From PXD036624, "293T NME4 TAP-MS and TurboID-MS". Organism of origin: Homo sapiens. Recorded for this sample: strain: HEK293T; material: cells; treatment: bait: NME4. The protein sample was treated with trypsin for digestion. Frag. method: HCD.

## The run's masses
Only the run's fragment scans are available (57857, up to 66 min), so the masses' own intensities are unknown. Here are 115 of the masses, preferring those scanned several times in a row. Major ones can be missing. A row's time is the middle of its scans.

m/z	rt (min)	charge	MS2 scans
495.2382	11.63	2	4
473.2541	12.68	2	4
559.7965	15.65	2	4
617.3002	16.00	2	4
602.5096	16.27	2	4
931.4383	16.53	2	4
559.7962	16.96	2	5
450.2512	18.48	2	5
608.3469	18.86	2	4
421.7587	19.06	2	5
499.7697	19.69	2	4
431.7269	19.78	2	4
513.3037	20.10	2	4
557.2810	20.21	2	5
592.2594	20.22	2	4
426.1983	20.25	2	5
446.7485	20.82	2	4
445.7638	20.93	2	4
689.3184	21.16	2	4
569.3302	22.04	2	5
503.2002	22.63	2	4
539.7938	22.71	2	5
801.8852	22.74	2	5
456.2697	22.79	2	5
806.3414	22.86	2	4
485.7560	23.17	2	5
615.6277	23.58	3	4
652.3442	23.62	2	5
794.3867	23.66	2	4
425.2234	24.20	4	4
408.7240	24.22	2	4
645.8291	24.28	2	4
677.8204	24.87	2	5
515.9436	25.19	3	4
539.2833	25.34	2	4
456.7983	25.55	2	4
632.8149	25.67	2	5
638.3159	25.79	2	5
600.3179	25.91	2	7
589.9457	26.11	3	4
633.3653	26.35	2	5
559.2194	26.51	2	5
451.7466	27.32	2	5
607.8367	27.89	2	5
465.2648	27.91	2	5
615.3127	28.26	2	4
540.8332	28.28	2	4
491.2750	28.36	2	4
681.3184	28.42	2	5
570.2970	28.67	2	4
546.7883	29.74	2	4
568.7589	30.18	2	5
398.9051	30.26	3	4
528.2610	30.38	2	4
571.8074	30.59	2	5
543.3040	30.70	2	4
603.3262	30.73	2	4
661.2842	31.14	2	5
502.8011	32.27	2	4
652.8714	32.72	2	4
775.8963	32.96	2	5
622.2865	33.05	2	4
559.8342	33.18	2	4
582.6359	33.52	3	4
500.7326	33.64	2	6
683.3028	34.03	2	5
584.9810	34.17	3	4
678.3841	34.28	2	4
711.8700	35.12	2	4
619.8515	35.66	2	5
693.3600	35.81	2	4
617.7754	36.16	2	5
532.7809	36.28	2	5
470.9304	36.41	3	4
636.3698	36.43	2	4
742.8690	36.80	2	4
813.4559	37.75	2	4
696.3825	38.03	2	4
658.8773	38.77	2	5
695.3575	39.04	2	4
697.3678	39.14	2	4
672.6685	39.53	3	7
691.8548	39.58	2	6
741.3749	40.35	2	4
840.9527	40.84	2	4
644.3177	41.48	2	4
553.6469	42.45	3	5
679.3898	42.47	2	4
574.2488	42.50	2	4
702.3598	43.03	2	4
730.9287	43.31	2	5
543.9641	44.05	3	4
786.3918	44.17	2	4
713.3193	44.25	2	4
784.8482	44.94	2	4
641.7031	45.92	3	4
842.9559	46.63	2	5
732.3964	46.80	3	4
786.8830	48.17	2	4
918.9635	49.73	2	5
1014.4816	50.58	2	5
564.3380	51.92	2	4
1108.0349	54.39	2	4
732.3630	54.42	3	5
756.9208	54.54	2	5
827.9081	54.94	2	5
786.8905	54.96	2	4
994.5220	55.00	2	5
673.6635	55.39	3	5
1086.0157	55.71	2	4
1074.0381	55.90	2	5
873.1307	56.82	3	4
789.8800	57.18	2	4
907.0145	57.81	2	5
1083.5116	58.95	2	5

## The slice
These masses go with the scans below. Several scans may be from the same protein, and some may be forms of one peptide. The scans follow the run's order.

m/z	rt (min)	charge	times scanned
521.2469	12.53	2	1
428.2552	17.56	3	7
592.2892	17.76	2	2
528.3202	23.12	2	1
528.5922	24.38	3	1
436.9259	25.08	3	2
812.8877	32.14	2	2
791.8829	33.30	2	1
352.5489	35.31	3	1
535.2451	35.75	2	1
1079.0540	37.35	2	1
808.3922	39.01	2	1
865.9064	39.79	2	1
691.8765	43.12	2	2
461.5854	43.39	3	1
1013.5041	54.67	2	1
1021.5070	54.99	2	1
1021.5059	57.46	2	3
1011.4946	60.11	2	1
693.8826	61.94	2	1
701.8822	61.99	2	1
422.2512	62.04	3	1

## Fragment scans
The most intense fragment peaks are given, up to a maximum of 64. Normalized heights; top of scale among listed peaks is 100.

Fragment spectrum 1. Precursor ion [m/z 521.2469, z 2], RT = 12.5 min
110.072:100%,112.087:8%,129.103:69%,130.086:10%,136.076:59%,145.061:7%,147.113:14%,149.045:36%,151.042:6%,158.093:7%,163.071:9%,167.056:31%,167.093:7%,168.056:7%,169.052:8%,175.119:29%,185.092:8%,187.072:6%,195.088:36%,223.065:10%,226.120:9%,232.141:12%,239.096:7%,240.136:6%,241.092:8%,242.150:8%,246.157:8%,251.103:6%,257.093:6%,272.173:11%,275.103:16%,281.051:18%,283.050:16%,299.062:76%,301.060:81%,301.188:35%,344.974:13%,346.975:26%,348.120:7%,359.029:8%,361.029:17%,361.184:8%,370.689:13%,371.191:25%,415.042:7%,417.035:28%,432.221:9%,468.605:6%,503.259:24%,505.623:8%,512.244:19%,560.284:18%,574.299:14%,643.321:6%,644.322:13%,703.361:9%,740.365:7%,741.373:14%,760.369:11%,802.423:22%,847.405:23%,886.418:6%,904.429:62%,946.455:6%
Peptide call: HGSGGPSWTR
Match confidence: very strong
Other contenders: -
Source protein: Nucleoside diphosphate kinase, mitochondrial (NME4, O00746)
What each peak is:
| m/z | ion |
|---|---|
| 110.072 | H immonium |
| 112.087 | R-NH3 immonium |
| 158.093 | y1-NH3 |
| 167.093 | a2 |
| 175.119 | y1 |
| 195.088 | b2 |
| 512.244 | p-H2O²⁺ |
| 703.361 | y6 |
| 760.369 | y7 |
| 847.405 | y8 |
| 886.418 | y9-H2O |
| 904.429 | y9 |

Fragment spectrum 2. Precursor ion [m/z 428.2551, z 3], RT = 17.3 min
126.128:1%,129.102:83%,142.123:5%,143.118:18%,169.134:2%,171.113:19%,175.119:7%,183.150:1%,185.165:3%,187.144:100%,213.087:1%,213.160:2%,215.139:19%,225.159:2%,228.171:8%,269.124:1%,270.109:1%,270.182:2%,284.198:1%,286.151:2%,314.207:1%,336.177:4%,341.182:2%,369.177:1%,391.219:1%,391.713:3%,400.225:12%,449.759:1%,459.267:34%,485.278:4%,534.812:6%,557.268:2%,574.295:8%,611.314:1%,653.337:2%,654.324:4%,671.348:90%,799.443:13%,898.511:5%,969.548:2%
Peptide call: TLVAVKPDGVQR
Match confidence: very strong
Other contenders: -
Source protein: Nucleoside diphosphate kinase, mitochondrial (NME4, O00746)
What each peak is:
| m/z | ion |
|---|---|
| 143.118 | int(VA-CO) |
| 171.113 | int(VA) |
| 175.119 | y1 |
| 185.165 | int(LV-CO) |
| 187.144 | a2 |
| 213.087 | int(PD) |
| 213.160 | int(LV) |
| 215.139 | b2 |
| 228.171 | int(VK) |
| 270.109 | int(PDG) |
| 270.182 | int(VAV) |
| 284.198 | int(LVA) |
| 286.151 | y2-NH3 |
| 314.207 | b3 |
| 336.177 | y6²⁺ |
| 341.182 | int(KPD) |
| 369.177 | int(PDGV) |
| 391.219 | y7-H2O²⁺ |
| 391.713 | y7-NH3²⁺ |
| 400.225 | y7²⁺ |
| 449.759 | y8²⁺ |
| 459.267 | y4 |
| 485.278 | y9²⁺ |
| 534.812 | y10²⁺ |
| 557.268 | y5-NH3 |
| 574.295 | y5 |
| 653.337 | y6-H2O |
| 654.324 | y6-NH3 |
| 671.348 | y6 |
| 799.443 | y7 |
| 898.511 | y8 |
| 969.548 | y9 |

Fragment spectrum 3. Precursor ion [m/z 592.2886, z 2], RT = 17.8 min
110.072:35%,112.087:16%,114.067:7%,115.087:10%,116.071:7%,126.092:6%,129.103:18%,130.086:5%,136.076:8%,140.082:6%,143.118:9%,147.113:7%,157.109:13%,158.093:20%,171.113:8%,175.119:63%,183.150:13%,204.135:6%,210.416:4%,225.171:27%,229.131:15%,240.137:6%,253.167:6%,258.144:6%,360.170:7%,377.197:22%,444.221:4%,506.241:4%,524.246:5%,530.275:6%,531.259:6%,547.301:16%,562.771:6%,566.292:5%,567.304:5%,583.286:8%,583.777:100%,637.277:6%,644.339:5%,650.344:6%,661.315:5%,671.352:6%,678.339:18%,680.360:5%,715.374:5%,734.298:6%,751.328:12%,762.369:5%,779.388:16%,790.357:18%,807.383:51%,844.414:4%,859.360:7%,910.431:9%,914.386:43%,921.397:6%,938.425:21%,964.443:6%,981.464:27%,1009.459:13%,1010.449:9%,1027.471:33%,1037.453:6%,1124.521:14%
Peptide call: RIYNMEMAR
Match confidence: very strong
Other contenders: -
Source protein: Small ribosomal subunit protein bS21m (MRPS21, P82921)
What each peak is:
| m/z | ion |
|---|---|
| 112.087 | R-NH3 immonium |
| 136.076 | Y immonium |
| 157.109 | y1-H2O |
| 158.093 | y1-NH3 |
| 175.119 | y1 |
| 229.131 | y2-NH3 |
| 253.167 | b2-NH3 |
| 360.170 | y3-NH3 |
| 377.197 | y3 |
| 506.241 | y4 |
| 530.275 | b4-NH3 |
| 547.301 | b4 |
| 583.286 | p-H2O²⁺ |
| 583.777 | p-NH3²⁺ |
| 637.277 | y5 |
| 650.344 | a5 |
| 661.315 | b5-NH3 |
| 678.339 | b5 |
| 734.298 | y6-NH3 |
| 751.328 | y6 |
| 779.388 | a6 |
| 790.357 | b6-NH3 |
| 807.383 | b6 |
| 910.431 | a7 |
| 914.386 | y7 |
| 921.397 | b7-NH3 |
| 938.425 | b7 |
| 981.464 | a8 |
| 1009.459 | b8 |
| 1010.449 | y8-NH3 |
| 1027.471 | y8 |

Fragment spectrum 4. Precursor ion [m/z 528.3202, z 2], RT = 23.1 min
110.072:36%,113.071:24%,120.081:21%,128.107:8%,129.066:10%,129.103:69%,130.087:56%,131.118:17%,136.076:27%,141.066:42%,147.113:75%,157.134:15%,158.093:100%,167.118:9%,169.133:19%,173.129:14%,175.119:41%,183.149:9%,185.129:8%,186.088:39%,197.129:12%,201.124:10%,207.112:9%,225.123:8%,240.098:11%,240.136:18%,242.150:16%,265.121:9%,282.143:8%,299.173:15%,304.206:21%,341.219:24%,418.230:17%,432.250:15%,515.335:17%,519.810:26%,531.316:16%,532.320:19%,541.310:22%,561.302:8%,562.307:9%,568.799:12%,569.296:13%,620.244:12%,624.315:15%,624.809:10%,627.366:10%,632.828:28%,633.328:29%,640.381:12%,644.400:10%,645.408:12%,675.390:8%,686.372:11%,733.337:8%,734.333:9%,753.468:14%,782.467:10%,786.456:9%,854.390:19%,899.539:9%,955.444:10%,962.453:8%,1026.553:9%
Peptide call: RLVGDVIQR
Match confidence: very strong
Other contenders: -
Source protein: Nucleoside diphosphate kinase, mitochondrial (NME4, O00746)
What each peak is:
| m/z | ion |
|---|---|
| 158.093 | y1-NH3 |
| 175.119 | y1 |
| 341.219 | int(VIQ) |
| 515.335 | y4 |
| 519.810 | p-NH3²⁺ |
| 541.310 | b5 |
| 640.381 | b6 |
| 753.468 | b7 |
| 786.456 | y7 |
| 899.539 | y8 |

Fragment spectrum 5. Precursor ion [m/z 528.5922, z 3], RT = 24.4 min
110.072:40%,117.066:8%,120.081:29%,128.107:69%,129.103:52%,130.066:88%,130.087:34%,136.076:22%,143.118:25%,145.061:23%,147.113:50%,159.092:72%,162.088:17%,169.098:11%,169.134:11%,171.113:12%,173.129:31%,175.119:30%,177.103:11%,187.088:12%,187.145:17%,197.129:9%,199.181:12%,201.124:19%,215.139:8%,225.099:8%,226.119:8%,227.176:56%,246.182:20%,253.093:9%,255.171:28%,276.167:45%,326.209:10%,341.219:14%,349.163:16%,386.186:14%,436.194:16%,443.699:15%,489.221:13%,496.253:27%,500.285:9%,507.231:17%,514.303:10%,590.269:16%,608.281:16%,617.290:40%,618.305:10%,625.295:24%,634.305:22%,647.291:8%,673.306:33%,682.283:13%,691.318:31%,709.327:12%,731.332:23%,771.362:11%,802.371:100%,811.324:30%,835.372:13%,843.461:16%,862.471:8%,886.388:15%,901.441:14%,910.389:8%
Peptide call: TVMVQEGNVESAYR as its M+1 isotope
Match confidence: weak
Other contenders: -
Source protein: Small ribosomal subunit protein bS21m (MRPS21, P82921), if the peptide is right
What each peak is:
| m/z | ion |
|---|---|
| 136.076 | Y immonium |
| 173.129 | a2 |
| 175.119 | y1 |
| 201.124 | b2 |
| 496.253 | y4 |
| 617.290 | y11-H2O²⁺ |
| 625.295 | y5 |

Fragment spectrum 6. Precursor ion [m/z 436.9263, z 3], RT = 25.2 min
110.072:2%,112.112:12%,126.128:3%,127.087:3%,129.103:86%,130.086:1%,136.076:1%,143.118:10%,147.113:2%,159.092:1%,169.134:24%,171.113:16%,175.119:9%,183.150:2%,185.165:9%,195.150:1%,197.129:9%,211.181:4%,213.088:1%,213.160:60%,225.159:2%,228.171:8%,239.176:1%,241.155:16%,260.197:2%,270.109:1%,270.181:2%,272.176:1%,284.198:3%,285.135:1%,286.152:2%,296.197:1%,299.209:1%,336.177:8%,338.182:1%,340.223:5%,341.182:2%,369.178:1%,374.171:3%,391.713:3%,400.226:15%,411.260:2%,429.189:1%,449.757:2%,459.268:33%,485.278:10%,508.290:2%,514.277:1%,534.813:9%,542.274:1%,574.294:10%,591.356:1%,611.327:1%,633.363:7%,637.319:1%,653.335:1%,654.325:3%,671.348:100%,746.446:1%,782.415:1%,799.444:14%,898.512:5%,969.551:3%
Against scan 2, the neutral mass is about 26.01 Da heavier. Recurring here: that scan's y6²⁺, y7, y7²⁺, y8, y8²⁺, y9, y9²⁺ and y10²⁺. Shifted by that mass: that scan's b2 to 241.155, b3 to 340.223.
Peptide call: [+26.0157]-TLVAVKPDGVQR
Match confidence: strong
Other contenders: -
Source protein: Nucleoside diphosphate kinase, mitochondrial (NME4, O00746)
What each peak is:
| m/z | ion |
|---|---|
| 143.118 | int(VA-CO) |
| 171.113 | int(VA) |
| 175.119 | y1 |
| 213.088 | int(PD) |
| 213.160 | a2 |
| 228.171 | int(VK) |
| 241.155 | b2 |
| 270.109 | int(PDG) |
| 270.181 | int(VAV) |
| 284.198 | int(LVA) |
| 286.152 | y2-NH3 |
| 299.209 | int(AVK) |
| 336.177 | y6²⁺ |
| 340.223 | b3 |
| 341.182 | int(KPD) |
| 369.178 | int(PDGV) |
| 391.713 | y7-NH3²⁺ |
| 400.226 | y7²⁺ |
| 411.260 | b4 |
| 449.757 | y8²⁺ |
| 459.268 | y4 |
| 485.278 | y9²⁺ |
| 534.813 | y10²⁺ |
| 574.294 | y5 |
| 591.356 | y11²⁺ |
| 653.335 | y6-H2O |
| 654.325 | y6-NH3 |
| 671.348 | y6 |
| 782.415 | y7-NH3 |
| 799.444 | y7 |
| 898.512 | y8 |
| 969.551 | y9 |

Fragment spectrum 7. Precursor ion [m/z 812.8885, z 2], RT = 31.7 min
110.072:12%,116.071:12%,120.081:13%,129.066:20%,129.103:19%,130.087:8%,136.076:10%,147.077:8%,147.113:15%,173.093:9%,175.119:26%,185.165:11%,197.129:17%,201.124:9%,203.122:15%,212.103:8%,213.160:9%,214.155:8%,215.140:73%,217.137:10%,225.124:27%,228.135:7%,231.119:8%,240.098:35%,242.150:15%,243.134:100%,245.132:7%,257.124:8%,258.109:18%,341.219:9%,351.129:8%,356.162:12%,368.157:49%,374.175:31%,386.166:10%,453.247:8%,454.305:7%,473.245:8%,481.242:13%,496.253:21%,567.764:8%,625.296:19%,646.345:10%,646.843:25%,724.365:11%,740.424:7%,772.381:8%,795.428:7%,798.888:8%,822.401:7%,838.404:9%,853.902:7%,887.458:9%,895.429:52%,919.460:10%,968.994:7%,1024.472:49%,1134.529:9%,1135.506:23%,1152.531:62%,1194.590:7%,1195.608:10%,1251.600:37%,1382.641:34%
Peptide call: [+42.0106]-TVMVQEGNVESAYR
Match confidence: moderate
Other contenders: -
Source protein: Small ribosomal subunit protein bS21m (MRPS21, P82921), if the peptide is right
What each peak is:
| m/z | ion |
|---|---|
| 116.071 | a1 |
| 136.076 | Y immonium |
| 175.119 | y1 |
| 203.122 | int(VM-CO) |
| 215.140 | a2 |
| 225.124 | b2-H2O |
| 228.135 | int(VQ) |
| 231.119 | int(VM) |
| 240.098 | int(QE-H2O) |
| 243.134 | b2 |
| 258.109 | int(QE) |
| 356.162 | b3-H2O |
| 374.175 | b3 |
| 473.245 | b4 |
| 496.253 | y4 |
| 567.764 | y10-H2O²⁺ |
| 625.296 | y5 |
| 724.365 | y6 |
| 838.404 | y7 |
| 895.429 | y8 |
| 1024.472 | y9 |
| 1134.529 | y10-H2O |
| 1135.506 | y10-NH3 |
| 1152.531 | y10 |
| 1251.600 | y11 |
| 1382.641 | y12 |

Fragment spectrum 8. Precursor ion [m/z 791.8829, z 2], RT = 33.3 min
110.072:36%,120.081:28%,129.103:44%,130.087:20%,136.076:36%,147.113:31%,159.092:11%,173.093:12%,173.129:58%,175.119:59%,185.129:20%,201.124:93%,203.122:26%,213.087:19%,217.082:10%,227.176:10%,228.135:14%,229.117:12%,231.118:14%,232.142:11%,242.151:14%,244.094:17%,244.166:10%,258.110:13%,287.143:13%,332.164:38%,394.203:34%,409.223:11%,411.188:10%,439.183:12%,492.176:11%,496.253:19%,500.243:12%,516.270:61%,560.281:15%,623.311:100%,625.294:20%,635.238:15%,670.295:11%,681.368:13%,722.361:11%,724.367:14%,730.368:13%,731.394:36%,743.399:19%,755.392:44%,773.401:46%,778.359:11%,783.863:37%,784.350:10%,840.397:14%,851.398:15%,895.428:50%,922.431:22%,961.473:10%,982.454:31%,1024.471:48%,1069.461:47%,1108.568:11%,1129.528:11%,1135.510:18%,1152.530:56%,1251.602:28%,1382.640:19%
Peptide call: TVMVQEGNVESAYR
Match confidence: very strong
Other contenders: -
Source protein: Small ribosomal subunit protein bS21m (MRPS21, P82921)
What each peak is:
| m/z | ion |
|---|---|
| 136.076 | Y immonium |
| 173.129 | a2 |
| 175.119 | y1 |
| 201.124 | b2 |
| 332.164 | b3 |
| 409.223 | y3 |
| 496.253 | y4 |
| 625.294 | y5 |
| 724.367 | y6 |
| 895.428 | y8 |
| 1024.471 | y9 |
| 1135.510 | y10-NH3 |
| 1152.530 | y10 |
| 1251.602 | y11 |
| 1382.640 | y12 |

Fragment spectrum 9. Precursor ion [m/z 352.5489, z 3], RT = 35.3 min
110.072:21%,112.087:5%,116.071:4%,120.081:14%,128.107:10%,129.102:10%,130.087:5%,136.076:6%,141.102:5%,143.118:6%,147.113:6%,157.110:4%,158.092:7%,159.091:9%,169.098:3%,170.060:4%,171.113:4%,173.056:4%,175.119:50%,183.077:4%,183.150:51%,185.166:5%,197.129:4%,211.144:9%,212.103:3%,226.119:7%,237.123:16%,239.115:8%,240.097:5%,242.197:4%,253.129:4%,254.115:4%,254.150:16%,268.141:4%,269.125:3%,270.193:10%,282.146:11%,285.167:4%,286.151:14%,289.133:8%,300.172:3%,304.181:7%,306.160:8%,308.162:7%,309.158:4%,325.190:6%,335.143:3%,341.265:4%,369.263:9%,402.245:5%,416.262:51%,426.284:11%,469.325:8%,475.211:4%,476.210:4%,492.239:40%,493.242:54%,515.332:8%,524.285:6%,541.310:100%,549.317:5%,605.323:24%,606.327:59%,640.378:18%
The same neutral mass as scan 4, in a different charge state, but 12 min later. The peaks in common include scan 4's b5, b6, y1 and y4.
Peptide call: RLVGDVIQR
Match confidence: very strong
Other contenders: -
Source protein: Nucleoside diphosphate kinase, mitochondrial (NME4, O00746)
What each peak is:
| m/z | ion |
|---|---|
| 112.087 | R-NH3 immonium |
| 157.110 | y1-H2O |
| 158.092 | y1-NH3 |
| 175.119 | y1 |
| 242.197 | a2 |
| 270.193 | b2 |
| 285.167 | y2-H2O |
| 286.151 | y2-NH3 |
| 341.265 | a3 |
| 369.263 | b3 |
| 416.262 | y3 |
| 426.284 | b4 |
| 515.332 | y4 |
| 524.285 | b5-NH3 |
| 541.310 | b5 |
| 640.378 | b6 |

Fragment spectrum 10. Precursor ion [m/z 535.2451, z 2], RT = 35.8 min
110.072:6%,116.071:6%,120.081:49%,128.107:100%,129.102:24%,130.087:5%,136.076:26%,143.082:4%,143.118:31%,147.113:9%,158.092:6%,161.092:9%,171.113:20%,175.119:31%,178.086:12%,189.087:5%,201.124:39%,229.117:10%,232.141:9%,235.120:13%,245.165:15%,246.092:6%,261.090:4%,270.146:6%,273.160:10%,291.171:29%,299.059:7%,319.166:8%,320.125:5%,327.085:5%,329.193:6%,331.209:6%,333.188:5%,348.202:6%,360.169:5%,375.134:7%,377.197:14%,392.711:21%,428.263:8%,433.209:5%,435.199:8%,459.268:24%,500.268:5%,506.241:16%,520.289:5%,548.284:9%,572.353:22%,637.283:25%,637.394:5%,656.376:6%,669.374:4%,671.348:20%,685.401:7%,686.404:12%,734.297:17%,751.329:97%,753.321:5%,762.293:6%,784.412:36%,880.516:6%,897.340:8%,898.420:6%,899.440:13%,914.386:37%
Compared with scan 3, this peptide measures about 114.09 Da lighter. The peaks in common include that scan's y1, y3, y4, y5, y6 and y7. Shifted by that mass: scan 3's b4 to 433.209 (b3 here).
Peptide call: [+42.0106]-IYNMEMAR
Match confidence: strong
Other contenders: -
Source protein: Small ribosomal subunit protein bS21m (MRPS21, P82921)
What each peak is:
| m/z | ion |
|---|---|
| 128.107 | a1 |
| 136.076 | Y immonium |
| 158.092 | y1-NH3 |
| 175.119 | y1 |
| 246.092 | int(NM) |
| 261.090 | int(ME) |
| 291.171 | a2 |
| 319.166 | b2 |
| 360.169 | y3-NH3 |
| 375.134 | int(NME) |
| 377.197 | y3 |
| 433.209 | b3 |
| 506.241 | y4 |
| 637.283 | y5 |
| 734.297 | y6-NH3 |
| 751.329 | y6 |
| 914.386 | y7 |

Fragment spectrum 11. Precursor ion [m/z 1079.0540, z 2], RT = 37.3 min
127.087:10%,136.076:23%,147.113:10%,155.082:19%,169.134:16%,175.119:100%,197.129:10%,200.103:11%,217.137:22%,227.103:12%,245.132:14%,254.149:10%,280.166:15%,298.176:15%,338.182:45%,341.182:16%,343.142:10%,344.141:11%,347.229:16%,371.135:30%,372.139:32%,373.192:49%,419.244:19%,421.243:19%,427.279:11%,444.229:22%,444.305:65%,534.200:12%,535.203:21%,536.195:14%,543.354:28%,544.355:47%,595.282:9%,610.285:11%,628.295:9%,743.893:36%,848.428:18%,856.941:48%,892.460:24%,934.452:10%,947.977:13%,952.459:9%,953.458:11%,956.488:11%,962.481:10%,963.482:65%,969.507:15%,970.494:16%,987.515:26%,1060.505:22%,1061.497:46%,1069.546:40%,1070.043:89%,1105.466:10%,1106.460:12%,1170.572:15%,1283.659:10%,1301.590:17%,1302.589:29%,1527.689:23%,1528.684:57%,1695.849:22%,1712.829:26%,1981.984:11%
Peptide call: MLQAPESVLAEHYQDLRR as its M+1 isotope
Match confidence: strong
Other contenders: -
Source protein: Nucleoside diphosphate kinase, mitochondrial (NME4, O00746)
What each peak is:
| m/z | ion |
|---|---|
| 136.076 | Y immonium |
| 175.119 | y1 |
| 200.103 | int(QA) |
| 217.137 | a2 |
| 227.103 | int(PE) |
| 245.132 | b2 |
| 373.192 | b3 |
| 427.279 | y3-NH3 |
| 444.229 | b4 |
| 444.305 | y3 |
| 743.893 | y12²⁺ |
| 848.428 | y14-NH3²⁺ |
| 856.941 | y14²⁺ |
| 892.460 | y15²⁺ |
| 947.977 | y16-NH3²⁺ |
| 956.488 | y16²⁺ |
| 969.507 | b9 |
| 970.494 | y7-NH3 |
| 987.515 | y7 |
| 1069.546 | p-H2O²⁺ |
| 1070.043 | p-NH3²⁺ |
| 1170.572 | y9-NH3 |
| 1283.659 | y10-NH3 |
| 1695.849 | y14-NH3 |
| 1981.984 | b17 |

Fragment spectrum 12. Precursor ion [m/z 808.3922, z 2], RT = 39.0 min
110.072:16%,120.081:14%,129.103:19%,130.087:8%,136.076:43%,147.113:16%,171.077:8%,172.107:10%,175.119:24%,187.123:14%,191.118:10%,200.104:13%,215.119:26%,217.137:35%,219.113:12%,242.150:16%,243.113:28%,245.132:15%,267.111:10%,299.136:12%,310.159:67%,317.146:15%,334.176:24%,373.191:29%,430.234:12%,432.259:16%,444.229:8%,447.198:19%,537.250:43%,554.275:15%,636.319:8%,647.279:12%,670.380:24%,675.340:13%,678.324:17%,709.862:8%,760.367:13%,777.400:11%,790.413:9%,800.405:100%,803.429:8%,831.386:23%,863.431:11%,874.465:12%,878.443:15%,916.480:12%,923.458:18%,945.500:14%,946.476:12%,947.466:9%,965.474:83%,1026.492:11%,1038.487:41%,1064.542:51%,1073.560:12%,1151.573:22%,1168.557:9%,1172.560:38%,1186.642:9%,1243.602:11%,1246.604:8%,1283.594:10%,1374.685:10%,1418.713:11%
Peptide call: MLQAPESVLAEHYQ
Match confidence: very strong
Other contenders: -
Source protein: Nucleoside diphosphate kinase, mitochondrial (NME4, O00746)
What each peak is:
| m/z | ion |
|---|---|
| 110.072 | H immonium |
| 136.076 | Y immonium |
| 217.137 | a2 |
| 245.132 | b2 |
| 373.191 | b3 |
| 444.229 | b4 |
| 447.198 | y3 |
| 647.279 | y5 |
| 760.367 | y6 |
| 946.476 | y8 |
| 1151.573 | b11-H2O |
| 1172.560 | y10 |
| 1243.602 | y11 |

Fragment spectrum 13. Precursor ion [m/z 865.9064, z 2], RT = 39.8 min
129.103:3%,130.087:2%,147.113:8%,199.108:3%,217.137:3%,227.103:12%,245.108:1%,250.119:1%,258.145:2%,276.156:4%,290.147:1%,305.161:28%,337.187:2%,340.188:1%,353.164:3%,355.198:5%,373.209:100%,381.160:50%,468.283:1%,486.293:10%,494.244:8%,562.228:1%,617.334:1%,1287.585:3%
Peptide call: MLQAPESVLAEHYQD
Match confidence: weak
Other contenders: -
Source protein: Nucleoside diphosphate kinase, mitochondrial (NME4, O00746), if the peptide is right
What each peak is:
| m/z | ion |
|---|---|
| 217.137 | a2 |
| 562.228 | y4 |
| 1287.585 | y11 |

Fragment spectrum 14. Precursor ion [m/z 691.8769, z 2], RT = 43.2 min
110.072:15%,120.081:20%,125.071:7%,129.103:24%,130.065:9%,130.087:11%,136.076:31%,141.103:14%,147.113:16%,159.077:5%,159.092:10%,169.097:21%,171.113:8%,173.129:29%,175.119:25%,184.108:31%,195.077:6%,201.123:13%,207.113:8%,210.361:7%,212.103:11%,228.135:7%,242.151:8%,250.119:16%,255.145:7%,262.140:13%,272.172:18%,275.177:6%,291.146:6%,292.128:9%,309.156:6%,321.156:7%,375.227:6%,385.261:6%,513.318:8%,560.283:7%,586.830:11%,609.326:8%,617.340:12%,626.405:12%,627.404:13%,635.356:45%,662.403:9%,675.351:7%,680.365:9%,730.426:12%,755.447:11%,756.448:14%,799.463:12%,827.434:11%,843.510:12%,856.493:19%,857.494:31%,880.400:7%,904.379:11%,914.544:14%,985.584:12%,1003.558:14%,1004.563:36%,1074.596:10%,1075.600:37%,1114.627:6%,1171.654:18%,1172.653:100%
Peptide call: NPPAFTELQLPR
Match confidence: very strong
Other contenders: -
Source protein: 2',5'-phosphodiesterase 12 (PDE12, Q6L8Q7)
What each peak is:
| m/z | ion |
|---|---|
| 120.081 | F immonium |
| 175.119 | y1 |
| 184.108 | a2 |
| 195.077 | b2-NH3 |
| 212.103 | b2 |
| 255.145 | y2-NH3 |
| 272.172 | y2 |
| 291.146 | b3-H2O |
| 292.128 | b3-NH3 |
| 309.156 | b3 |
| 385.261 | y3 |
| 513.318 | y4 |
| 626.405 | y5 |
| 755.447 | y6 |
| 856.493 | y7 |
| 1003.558 | y8 |
| 1074.596 | y9 |
| 1171.654 | y10 |

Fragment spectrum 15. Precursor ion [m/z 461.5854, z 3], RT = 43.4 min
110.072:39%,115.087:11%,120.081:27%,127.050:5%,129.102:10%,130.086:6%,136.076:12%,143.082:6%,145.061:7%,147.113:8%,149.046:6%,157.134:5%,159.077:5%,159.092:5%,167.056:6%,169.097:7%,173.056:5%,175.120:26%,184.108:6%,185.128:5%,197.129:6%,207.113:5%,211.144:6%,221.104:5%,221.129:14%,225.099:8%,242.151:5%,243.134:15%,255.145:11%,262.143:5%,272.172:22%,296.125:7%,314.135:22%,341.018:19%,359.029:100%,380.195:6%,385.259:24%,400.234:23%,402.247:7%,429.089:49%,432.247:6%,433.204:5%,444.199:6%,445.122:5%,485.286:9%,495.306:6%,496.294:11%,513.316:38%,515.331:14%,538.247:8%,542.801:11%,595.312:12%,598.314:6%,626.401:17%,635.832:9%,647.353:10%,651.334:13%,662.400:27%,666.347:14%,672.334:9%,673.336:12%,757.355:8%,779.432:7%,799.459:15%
Same neutral mass as scan 14, at another charge and at about the same time. The peaks in common include scan 14's y1, y2, y3, y4 and y5.
Peptide call: NPPAFTELQLPR
Match confidence: very strong
Other contenders: -
Source protein: 2',5'-phosphodiesterase 12 (PDE12, Q6L8Q7)
What each peak is:
| m/z | ion |
|---|---|
| 120.081 | F immonium |
| 175.120 | y1 |
| 184.108 | a2 |
| 255.145 | y2-NH3 |
| 272.172 | y2 |
| 380.195 | b4 |
| 385.259 | y3 |
| 495.306 | y4-H2O |
| 496.294 | y4-NH3 |
| 513.316 | y4 |
| 626.401 | y5 |
| 757.355 | b7 |

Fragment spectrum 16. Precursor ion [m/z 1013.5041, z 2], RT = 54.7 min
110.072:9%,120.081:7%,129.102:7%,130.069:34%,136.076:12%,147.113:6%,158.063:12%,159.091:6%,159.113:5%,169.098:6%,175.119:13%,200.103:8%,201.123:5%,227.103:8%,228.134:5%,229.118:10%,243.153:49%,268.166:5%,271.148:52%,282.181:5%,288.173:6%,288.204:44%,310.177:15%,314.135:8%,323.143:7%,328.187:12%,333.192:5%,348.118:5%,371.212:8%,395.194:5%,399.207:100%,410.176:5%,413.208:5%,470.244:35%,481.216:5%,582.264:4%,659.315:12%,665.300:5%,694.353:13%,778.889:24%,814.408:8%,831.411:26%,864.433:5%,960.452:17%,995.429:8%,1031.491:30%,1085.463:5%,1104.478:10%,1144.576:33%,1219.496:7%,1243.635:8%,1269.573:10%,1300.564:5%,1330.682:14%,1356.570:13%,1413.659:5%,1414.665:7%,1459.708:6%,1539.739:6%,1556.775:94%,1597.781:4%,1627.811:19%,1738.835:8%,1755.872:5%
Peptide call: [+26.0157]-MLQAPESVLAEHYQDLR
Match confidence: strong
Other contenders: -
Source protein: Nucleoside diphosphate kinase, mitochondrial (NME4, O00746)
What each peak is:
| m/z | ion |
|---|---|
| 110.072 | H immonium |
| 130.069 | a1 |
| 136.076 | Y immonium |
| 158.063 | b1 |
| 169.098 | int(AP) |
| 175.119 | y1 |
| 200.103 | int(QA) |
| 201.123 | int(DL-CO) |
| 227.103 | int(PE) |
| 229.118 | int(DL) |
| 243.153 | a2 |
| 271.148 | b2 |
| 288.204 | y2 |
| 314.135 | int(PES) |
| 371.212 | a3 |
| 399.207 | b3 |
| 470.244 | b4 |
| 694.353 | y5 |
| 778.889 | y13²⁺ |
| 814.408 | y14²⁺ |
| 831.411 | y6 |
| 864.433 | b8-H2O |
| 960.452 | y7 |
| 1031.491 | y8 |
| 1144.576 | y9 |
| 1243.635 | y10 |
| 1330.682 | y11 |
| 1459.708 | y12 |
| 1539.739 | y13-NH3 |
| 1556.775 | y13 |
| 1627.811 | y14 |
| 1755.872 | y15 |

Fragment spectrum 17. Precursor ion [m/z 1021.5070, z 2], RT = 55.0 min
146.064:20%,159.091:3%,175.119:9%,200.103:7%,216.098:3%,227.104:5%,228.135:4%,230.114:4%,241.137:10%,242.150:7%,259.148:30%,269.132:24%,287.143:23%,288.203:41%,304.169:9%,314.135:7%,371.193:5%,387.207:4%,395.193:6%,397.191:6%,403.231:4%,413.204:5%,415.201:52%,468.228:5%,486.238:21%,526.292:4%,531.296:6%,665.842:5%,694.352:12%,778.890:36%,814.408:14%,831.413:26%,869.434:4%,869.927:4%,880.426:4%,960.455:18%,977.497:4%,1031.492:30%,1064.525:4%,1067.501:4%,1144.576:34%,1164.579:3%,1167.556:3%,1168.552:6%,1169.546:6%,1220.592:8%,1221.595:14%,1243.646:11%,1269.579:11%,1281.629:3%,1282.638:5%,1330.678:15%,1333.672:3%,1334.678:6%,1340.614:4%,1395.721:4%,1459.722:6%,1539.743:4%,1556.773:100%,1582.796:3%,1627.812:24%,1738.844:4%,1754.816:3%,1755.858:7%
Relative to scan 16, this peptide measures about 16.01 Da heavier. Recurring here: that scan's y10, y11, y12, y13, y13²⁺, y14, y14²⁺ and y15. Moved by the same mass: scan 16's b3 to 415.201, b4 to 486.238.
Peptide call: [+42.0106]-MLQAPESVLAEHYQDLR
Match confidence: moderate
Other contenders: -
Source protein: Nucleoside diphosphate kinase, mitochondrial (NME4, O00746), if the peptide is right
What each peak is:
| m/z | ion |
|---|---|
| 146.064 | a1 |
| 175.119 | y1 |
| 200.103 | int(QA) |
| 227.104 | int(PE) |
| 242.150 | int(LQ) |
| 259.148 | a2 |
| 269.132 | b2-H2O |
| 287.143 | b2 |
| 288.203 | y2 |
| 314.135 | int(PES) |
| 387.207 | a3 |
| 397.191 | b3-H2O |
| 403.231 | y3 |
| 413.204 | int(PESV) |
| 415.201 | b3 |
| 468.228 | b4-H2O |
| 486.238 | b4 |
| 526.292 | int(PESVL) |
| 665.842 | y11²⁺ |
| 694.352 | y5 |
| 778.890 | y13²⁺ |
| 814.408 | y14²⁺ |
| 831.413 | y6 |
| 869.434 | y15-H2O²⁺ |
| 869.927 | y15-NH3²⁺ |
| 880.426 | b8-H2O |
| 960.455 | y7 |
| 1031.492 | y8 |
| 1144.576 | y9 |
| 1243.646 | y10 |
| 1330.678 | y11 |
| 1459.722 | y12 |
| 1539.743 | y13-NH3 |
| 1556.773 | y13 |
| 1627.812 | y14 |
| 1738.844 | y15-NH3 |
| 1754.816 | b15 |
| 1755.858 | y15 |

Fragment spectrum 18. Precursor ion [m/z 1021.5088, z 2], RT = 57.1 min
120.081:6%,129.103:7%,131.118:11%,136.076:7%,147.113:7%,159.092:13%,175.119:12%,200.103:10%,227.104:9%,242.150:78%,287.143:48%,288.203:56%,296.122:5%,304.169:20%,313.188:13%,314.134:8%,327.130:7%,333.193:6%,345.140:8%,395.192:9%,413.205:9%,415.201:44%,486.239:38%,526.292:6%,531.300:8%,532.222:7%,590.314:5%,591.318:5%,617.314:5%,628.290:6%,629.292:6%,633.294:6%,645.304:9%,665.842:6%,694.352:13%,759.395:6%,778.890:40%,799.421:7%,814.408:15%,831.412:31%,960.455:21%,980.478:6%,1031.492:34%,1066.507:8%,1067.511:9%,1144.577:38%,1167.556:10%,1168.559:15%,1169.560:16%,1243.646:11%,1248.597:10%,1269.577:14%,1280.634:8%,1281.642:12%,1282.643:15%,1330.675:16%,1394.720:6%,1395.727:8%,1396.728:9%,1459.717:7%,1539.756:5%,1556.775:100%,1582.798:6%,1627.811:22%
Compared with scan 16, this peptide measures about 16.01 Da heavier. Recurring here: scan 16's y9, y10, y11, y12, y13, y13²⁺, y14 and y14²⁺.
Peptide call: [+42.0106]-MLQAPESVLAEHYQDLR
Match confidence: strong
Other contenders: -
Source protein: Nucleoside diphosphate kinase, mitochondrial (NME4, O00746)
What each peak is:
| m/z | ion |
|---|---|
| 136.076 | Y immonium |
| 175.119 | y1 |
| 200.103 | int(QA) |
| 227.104 | int(PE) |
| 242.150 | int(LQ) |
| 287.143 | b2 |
| 288.203 | y2 |
| 296.122 | int(PES-H2O) |
| 313.188 | int(LQA) |
| 314.134 | int(PES) |
| 413.205 | int(PESV) |
| 415.201 | b3 |
| 486.239 | b4 |
| 665.842 | y11²⁺ |
| 694.352 | y5 |
| 778.890 | y13²⁺ |
| 814.408 | y14²⁺ |
| 831.412 | y6 |
| 960.455 | y7 |
| 1031.492 | y8 |
| 1144.577 | y9 |
| 1243.646 | y10 |
| 1330.675 | y11 |
| 1459.717 | y12 |
| 1539.756 | y13-NH3 |
| 1556.775 | y13 |
| 1627.811 | y14 |

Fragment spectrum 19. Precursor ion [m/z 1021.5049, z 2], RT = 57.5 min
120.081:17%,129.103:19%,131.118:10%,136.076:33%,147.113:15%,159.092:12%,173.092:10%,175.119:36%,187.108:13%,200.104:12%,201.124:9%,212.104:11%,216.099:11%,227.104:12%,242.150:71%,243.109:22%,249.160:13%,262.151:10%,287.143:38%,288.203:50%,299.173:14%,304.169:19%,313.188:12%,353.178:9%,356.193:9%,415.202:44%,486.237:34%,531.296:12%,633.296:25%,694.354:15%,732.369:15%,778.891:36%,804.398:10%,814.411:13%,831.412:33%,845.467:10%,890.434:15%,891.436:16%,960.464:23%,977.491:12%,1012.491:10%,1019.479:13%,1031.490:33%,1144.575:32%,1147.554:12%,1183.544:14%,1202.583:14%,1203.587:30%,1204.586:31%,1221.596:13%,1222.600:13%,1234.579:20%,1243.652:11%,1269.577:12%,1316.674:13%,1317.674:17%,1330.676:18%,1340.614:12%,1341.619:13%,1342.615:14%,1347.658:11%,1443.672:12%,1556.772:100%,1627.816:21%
Relative to scan 16, this peptide measures about 16.00 Da heavier. Recurring here: that scan's y8, y9, y10, y11, y13, y13²⁺, y14 and y14²⁺. Moved by the same mass: that scan's b2 to 287.143, b3 to 415.202, b4 to 486.237.
Peptide call: [+26.0157]-M[+15.9949]LQAPESVLAEHYQDLR
Match confidence: strong
Other contenders: -
Source protein: Nucleoside diphosphate kinase, mitochondrial (NME4, O00746)
What each peak is:
| m/z | ion |
|---|---|
| 136.076 | Y immonium |
| 175.119 | y1 |
| 187.108 | int(SV) |
| 200.104 | int(QA) |
| 227.104 | int(PE) |
| 242.150 | int(LQ) |
| 287.143 | b2 |
| 288.203 | y2 |
| 313.188 | int(LQA) |
| 415.202 | b3 |
| 486.237 | b4 |
| 531.296 | y4 |
| 694.354 | y5 |
| 778.891 | y13²⁺ |
| 814.411 | y14²⁺ |
| 831.412 | y6 |
| 960.464 | y7 |
| 1012.491 | p-H2O²⁺ |
| 1031.490 | y8 |
| 1144.575 | y9 |
| 1243.652 | y10 |
| 1330.676 | y11 |
| 1556.772 | y13 |
| 1627.816 | y14 |

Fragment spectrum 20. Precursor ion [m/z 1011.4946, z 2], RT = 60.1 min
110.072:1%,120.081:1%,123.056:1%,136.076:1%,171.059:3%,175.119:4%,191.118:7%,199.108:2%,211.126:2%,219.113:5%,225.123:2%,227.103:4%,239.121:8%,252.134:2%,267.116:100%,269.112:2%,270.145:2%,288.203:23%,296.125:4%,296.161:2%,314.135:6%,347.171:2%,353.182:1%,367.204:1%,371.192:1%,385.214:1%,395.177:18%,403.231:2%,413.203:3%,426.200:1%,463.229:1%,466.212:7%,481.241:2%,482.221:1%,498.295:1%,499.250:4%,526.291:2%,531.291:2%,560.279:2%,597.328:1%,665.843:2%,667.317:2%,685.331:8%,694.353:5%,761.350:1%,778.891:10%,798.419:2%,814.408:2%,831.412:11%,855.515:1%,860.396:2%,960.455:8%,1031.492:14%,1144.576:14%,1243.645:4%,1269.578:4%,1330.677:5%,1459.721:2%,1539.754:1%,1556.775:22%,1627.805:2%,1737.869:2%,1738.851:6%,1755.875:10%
Peptide call: no peptide assigned

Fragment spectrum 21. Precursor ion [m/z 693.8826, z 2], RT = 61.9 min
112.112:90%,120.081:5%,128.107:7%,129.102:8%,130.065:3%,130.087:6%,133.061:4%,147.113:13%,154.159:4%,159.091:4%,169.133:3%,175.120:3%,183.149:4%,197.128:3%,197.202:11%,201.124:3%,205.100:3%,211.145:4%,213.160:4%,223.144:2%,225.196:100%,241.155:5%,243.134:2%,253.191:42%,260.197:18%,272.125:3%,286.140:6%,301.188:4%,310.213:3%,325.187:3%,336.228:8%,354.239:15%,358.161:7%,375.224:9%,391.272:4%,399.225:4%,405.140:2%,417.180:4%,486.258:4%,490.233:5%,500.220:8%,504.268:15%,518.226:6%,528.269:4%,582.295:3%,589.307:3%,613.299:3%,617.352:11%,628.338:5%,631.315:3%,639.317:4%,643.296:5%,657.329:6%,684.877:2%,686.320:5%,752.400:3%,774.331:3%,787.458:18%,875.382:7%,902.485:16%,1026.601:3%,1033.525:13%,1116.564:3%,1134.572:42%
Peptide call: [+26.0157]-ILTMDGLIEDIK
Match confidence: moderate
Other contenders: -
Source protein: Small ribosomal subunit protein bS21m (MRPS21, P82921), if the peptide is right
What each peak is:
| m/z | ion |
|---|---|
| 112.112 | a1 |
| 129.102 | y1-H2O |
| 130.087 | y1-NH3 |
| 147.113 | y1 |
| 225.196 | a2 |
| 243.134 | int(IE) |
| 253.191 | b2 |
| 260.197 | y2 |
| 286.140 | int(DGL) |
| 336.228 | b3-H2O |
| 354.239 | b3 |
| 358.161 | int(IED) |
| 375.224 | y3 |
| 399.225 | int(DGLI) |
| 417.180 | int(MDGL) |
| 486.258 | y4-H2O |
| 504.268 | y4 |
| 582.295 | b5-H2O |
| 617.352 | y5 |
| 639.317 | b6-H2O |
| 657.329 | b6 |
| 684.877 | p-H2O²⁺ |
| 752.400 | b7-H2O |
| 787.458 | y7 |
| 902.485 | y8 |
| 1033.525 | y9 |
| 1116.564 | y10-H2O |
| 1134.572 | y10 |

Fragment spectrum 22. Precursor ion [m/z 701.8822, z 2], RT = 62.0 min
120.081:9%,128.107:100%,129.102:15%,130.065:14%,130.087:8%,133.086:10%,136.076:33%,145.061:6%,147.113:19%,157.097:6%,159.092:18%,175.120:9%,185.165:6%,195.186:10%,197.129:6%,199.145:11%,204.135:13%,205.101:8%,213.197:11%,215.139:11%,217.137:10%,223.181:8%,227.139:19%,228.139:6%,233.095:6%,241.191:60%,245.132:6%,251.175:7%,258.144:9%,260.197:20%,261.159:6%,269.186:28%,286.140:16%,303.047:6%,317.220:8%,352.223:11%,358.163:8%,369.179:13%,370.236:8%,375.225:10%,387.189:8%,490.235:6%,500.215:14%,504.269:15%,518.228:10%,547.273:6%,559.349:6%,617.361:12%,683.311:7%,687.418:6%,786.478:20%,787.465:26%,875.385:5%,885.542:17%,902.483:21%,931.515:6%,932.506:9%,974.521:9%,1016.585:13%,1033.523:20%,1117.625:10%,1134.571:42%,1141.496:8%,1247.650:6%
Peptide call: [+42.0106]-ILTMDGLIEDIK
Match confidence: moderate
Other contenders: -
Source protein: Small ribosomal subunit protein bS21m (MRPS21, P82921), if the peptide is right
What each peak is:
| m/z | ion |
|---|---|
| 128.107 | a1 |
| 129.102 | y1-H2O |
| 130.087 | y1-NH3 |
| 147.113 | y1 |
| 197.129 | int(LT-H2O) |
| 205.101 | int(TM-CO) |
| 215.139 | int(LT) |
| 233.095 | int(TM) |
| 241.191 | a2 |
| 251.175 | b2-H2O |
| 260.197 | y2 |
| 269.186 | b2 |
| 286.140 | int(DGL) |
| 352.223 | b3-H2O |
| 358.163 | int(IED) |
| 370.236 | b3 |
| 375.225 | y3 |
| 504.269 | y4 |
| 787.465 | y7 |
| 902.483 | y8 |
| 1033.523 | y9 |
| 1134.571 | y10 |
| 1247.650 | y11 |

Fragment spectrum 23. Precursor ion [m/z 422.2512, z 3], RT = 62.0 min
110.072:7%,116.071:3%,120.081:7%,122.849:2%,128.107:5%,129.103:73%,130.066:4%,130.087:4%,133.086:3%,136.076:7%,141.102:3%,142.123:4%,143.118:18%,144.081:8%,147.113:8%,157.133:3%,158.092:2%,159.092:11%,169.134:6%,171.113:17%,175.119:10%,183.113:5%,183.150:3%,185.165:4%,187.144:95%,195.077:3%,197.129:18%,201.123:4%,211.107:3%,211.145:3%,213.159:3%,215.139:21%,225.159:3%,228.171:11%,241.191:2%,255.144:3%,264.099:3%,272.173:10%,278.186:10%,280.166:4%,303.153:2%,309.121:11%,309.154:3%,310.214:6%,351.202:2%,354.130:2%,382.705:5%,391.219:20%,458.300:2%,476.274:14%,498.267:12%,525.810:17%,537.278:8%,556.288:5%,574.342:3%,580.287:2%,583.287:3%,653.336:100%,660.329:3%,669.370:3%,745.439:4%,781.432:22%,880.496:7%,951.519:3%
Compared with scan 2, this peptide measures about 18.01 Da lighter. Shared peaks include that scan's b2 and y1. Moved by the same mass, divided by the ion's charge: scan 2's y5 to 556.288, y6 to 653.336, y7 to 781.432, y7²⁺ to 391.219, y8 to 880.496.
Peptide call: TLVAVKPD[-18.0106]GVQR
Match confidence: strong
Other contenders: -
Source protein: Nucleoside diphosphate kinase, mitochondrial (NME4, O00746)
What each peak is:
| m/z | ion |
|---|---|
| 143.118 | int(VA-CO) |
| 158.092 | y1-NH3 |
| 171.113 | int(VA) |
| 175.119 | y1 |
| 185.165 | int(LV-CO) |
| 187.144 | a2 |
| 195.077 | int(PD[-18.0106]) |
| 197.129 | b2-H2O |
| 213.159 | int(LV) |
| 215.139 | b2 |
| 228.171 | int(VK) |
| 382.705 | y7-NH3²⁺ |
| 391.219 | y7²⁺ |
| 476.274 | y9²⁺ |
| 525.810 | y10²⁺ |
| 556.288 | y5 |
| 653.336 | y6 |
| 781.432 | y7 |
| 880.496 | y8 |

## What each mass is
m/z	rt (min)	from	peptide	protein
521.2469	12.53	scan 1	HGSGGPSWTR	NME4
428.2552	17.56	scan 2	TLVAVKPDGVQR	NME4
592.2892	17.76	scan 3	RIYNMEMAR	MRPS21
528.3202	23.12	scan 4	RLVGDVIQR	NME4
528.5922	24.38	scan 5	TVMVQEGNVESAYR as its M+1 isotope (uncertain)	MRPS21, if the peptide is right
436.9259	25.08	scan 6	[+26.0157]-TLVAVKPDGVQR	NME4
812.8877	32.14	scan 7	[+42.0106]-TVMVQEGNVESAYR (uncertain)	MRPS21, if the peptide is right
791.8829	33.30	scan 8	TVMVQEGNVESAYR	MRPS21
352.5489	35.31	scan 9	RLVGDVIQR	NME4
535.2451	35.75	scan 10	[+42.0106]-IYNMEMAR	MRPS21
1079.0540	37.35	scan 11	MLQAPESVLAEHYQDLRR as its M+1 isotope	NME4
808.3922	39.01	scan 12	MLQAPESVLAEHYQ	NME4
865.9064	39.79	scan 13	MLQAPESVLAEHYQD (uncertain)	NME4, if the peptide is right
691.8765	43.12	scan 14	NPPAFTELQLPR	PDE12
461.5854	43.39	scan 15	NPPAFTELQLPR	PDE12
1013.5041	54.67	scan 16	[+26.0157]-MLQAPESVLAEHYQDLR	NME4
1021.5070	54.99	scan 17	[+42.0106]-MLQAPESVLAEHYQDLR (uncertain)	NME4, if the peptide is right
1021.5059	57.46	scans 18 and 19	[+26.0157]-M[+15.9949]LQAPESVLAEHYQDLR	NME4
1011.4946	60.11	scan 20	unknown	-
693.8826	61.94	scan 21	[+26.0157]-ILTMDGLIEDIK (uncertain)	MRPS21, if the peptide is right
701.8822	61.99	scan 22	[+42.0106]-ILTMDGLIEDIK (uncertain)	MRPS21, if the peptide is right
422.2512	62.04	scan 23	TLVAVKPD[-18.0106]GVQR	NME4

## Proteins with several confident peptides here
- Scans 1, 2, 4, 6, 9, 11, 12, 16, 18, 19 and 23: 6 peptides of Nucleoside diphosphate kinase, mitochondrial (NME4, O00746). These scans cover residues 28-37, 40-60 and 73-90 of its 187 residues. Scans 13 and 17 may belong here too.
- Scans 3, 8 and 10: 3 peptides of Small ribosomal subunit protein bS21m (MRPS21, P82921). These scans cover residues 11-24 and 62-70 of its 87 residues. Scans 5, 7, 21 and 22 may belong here too.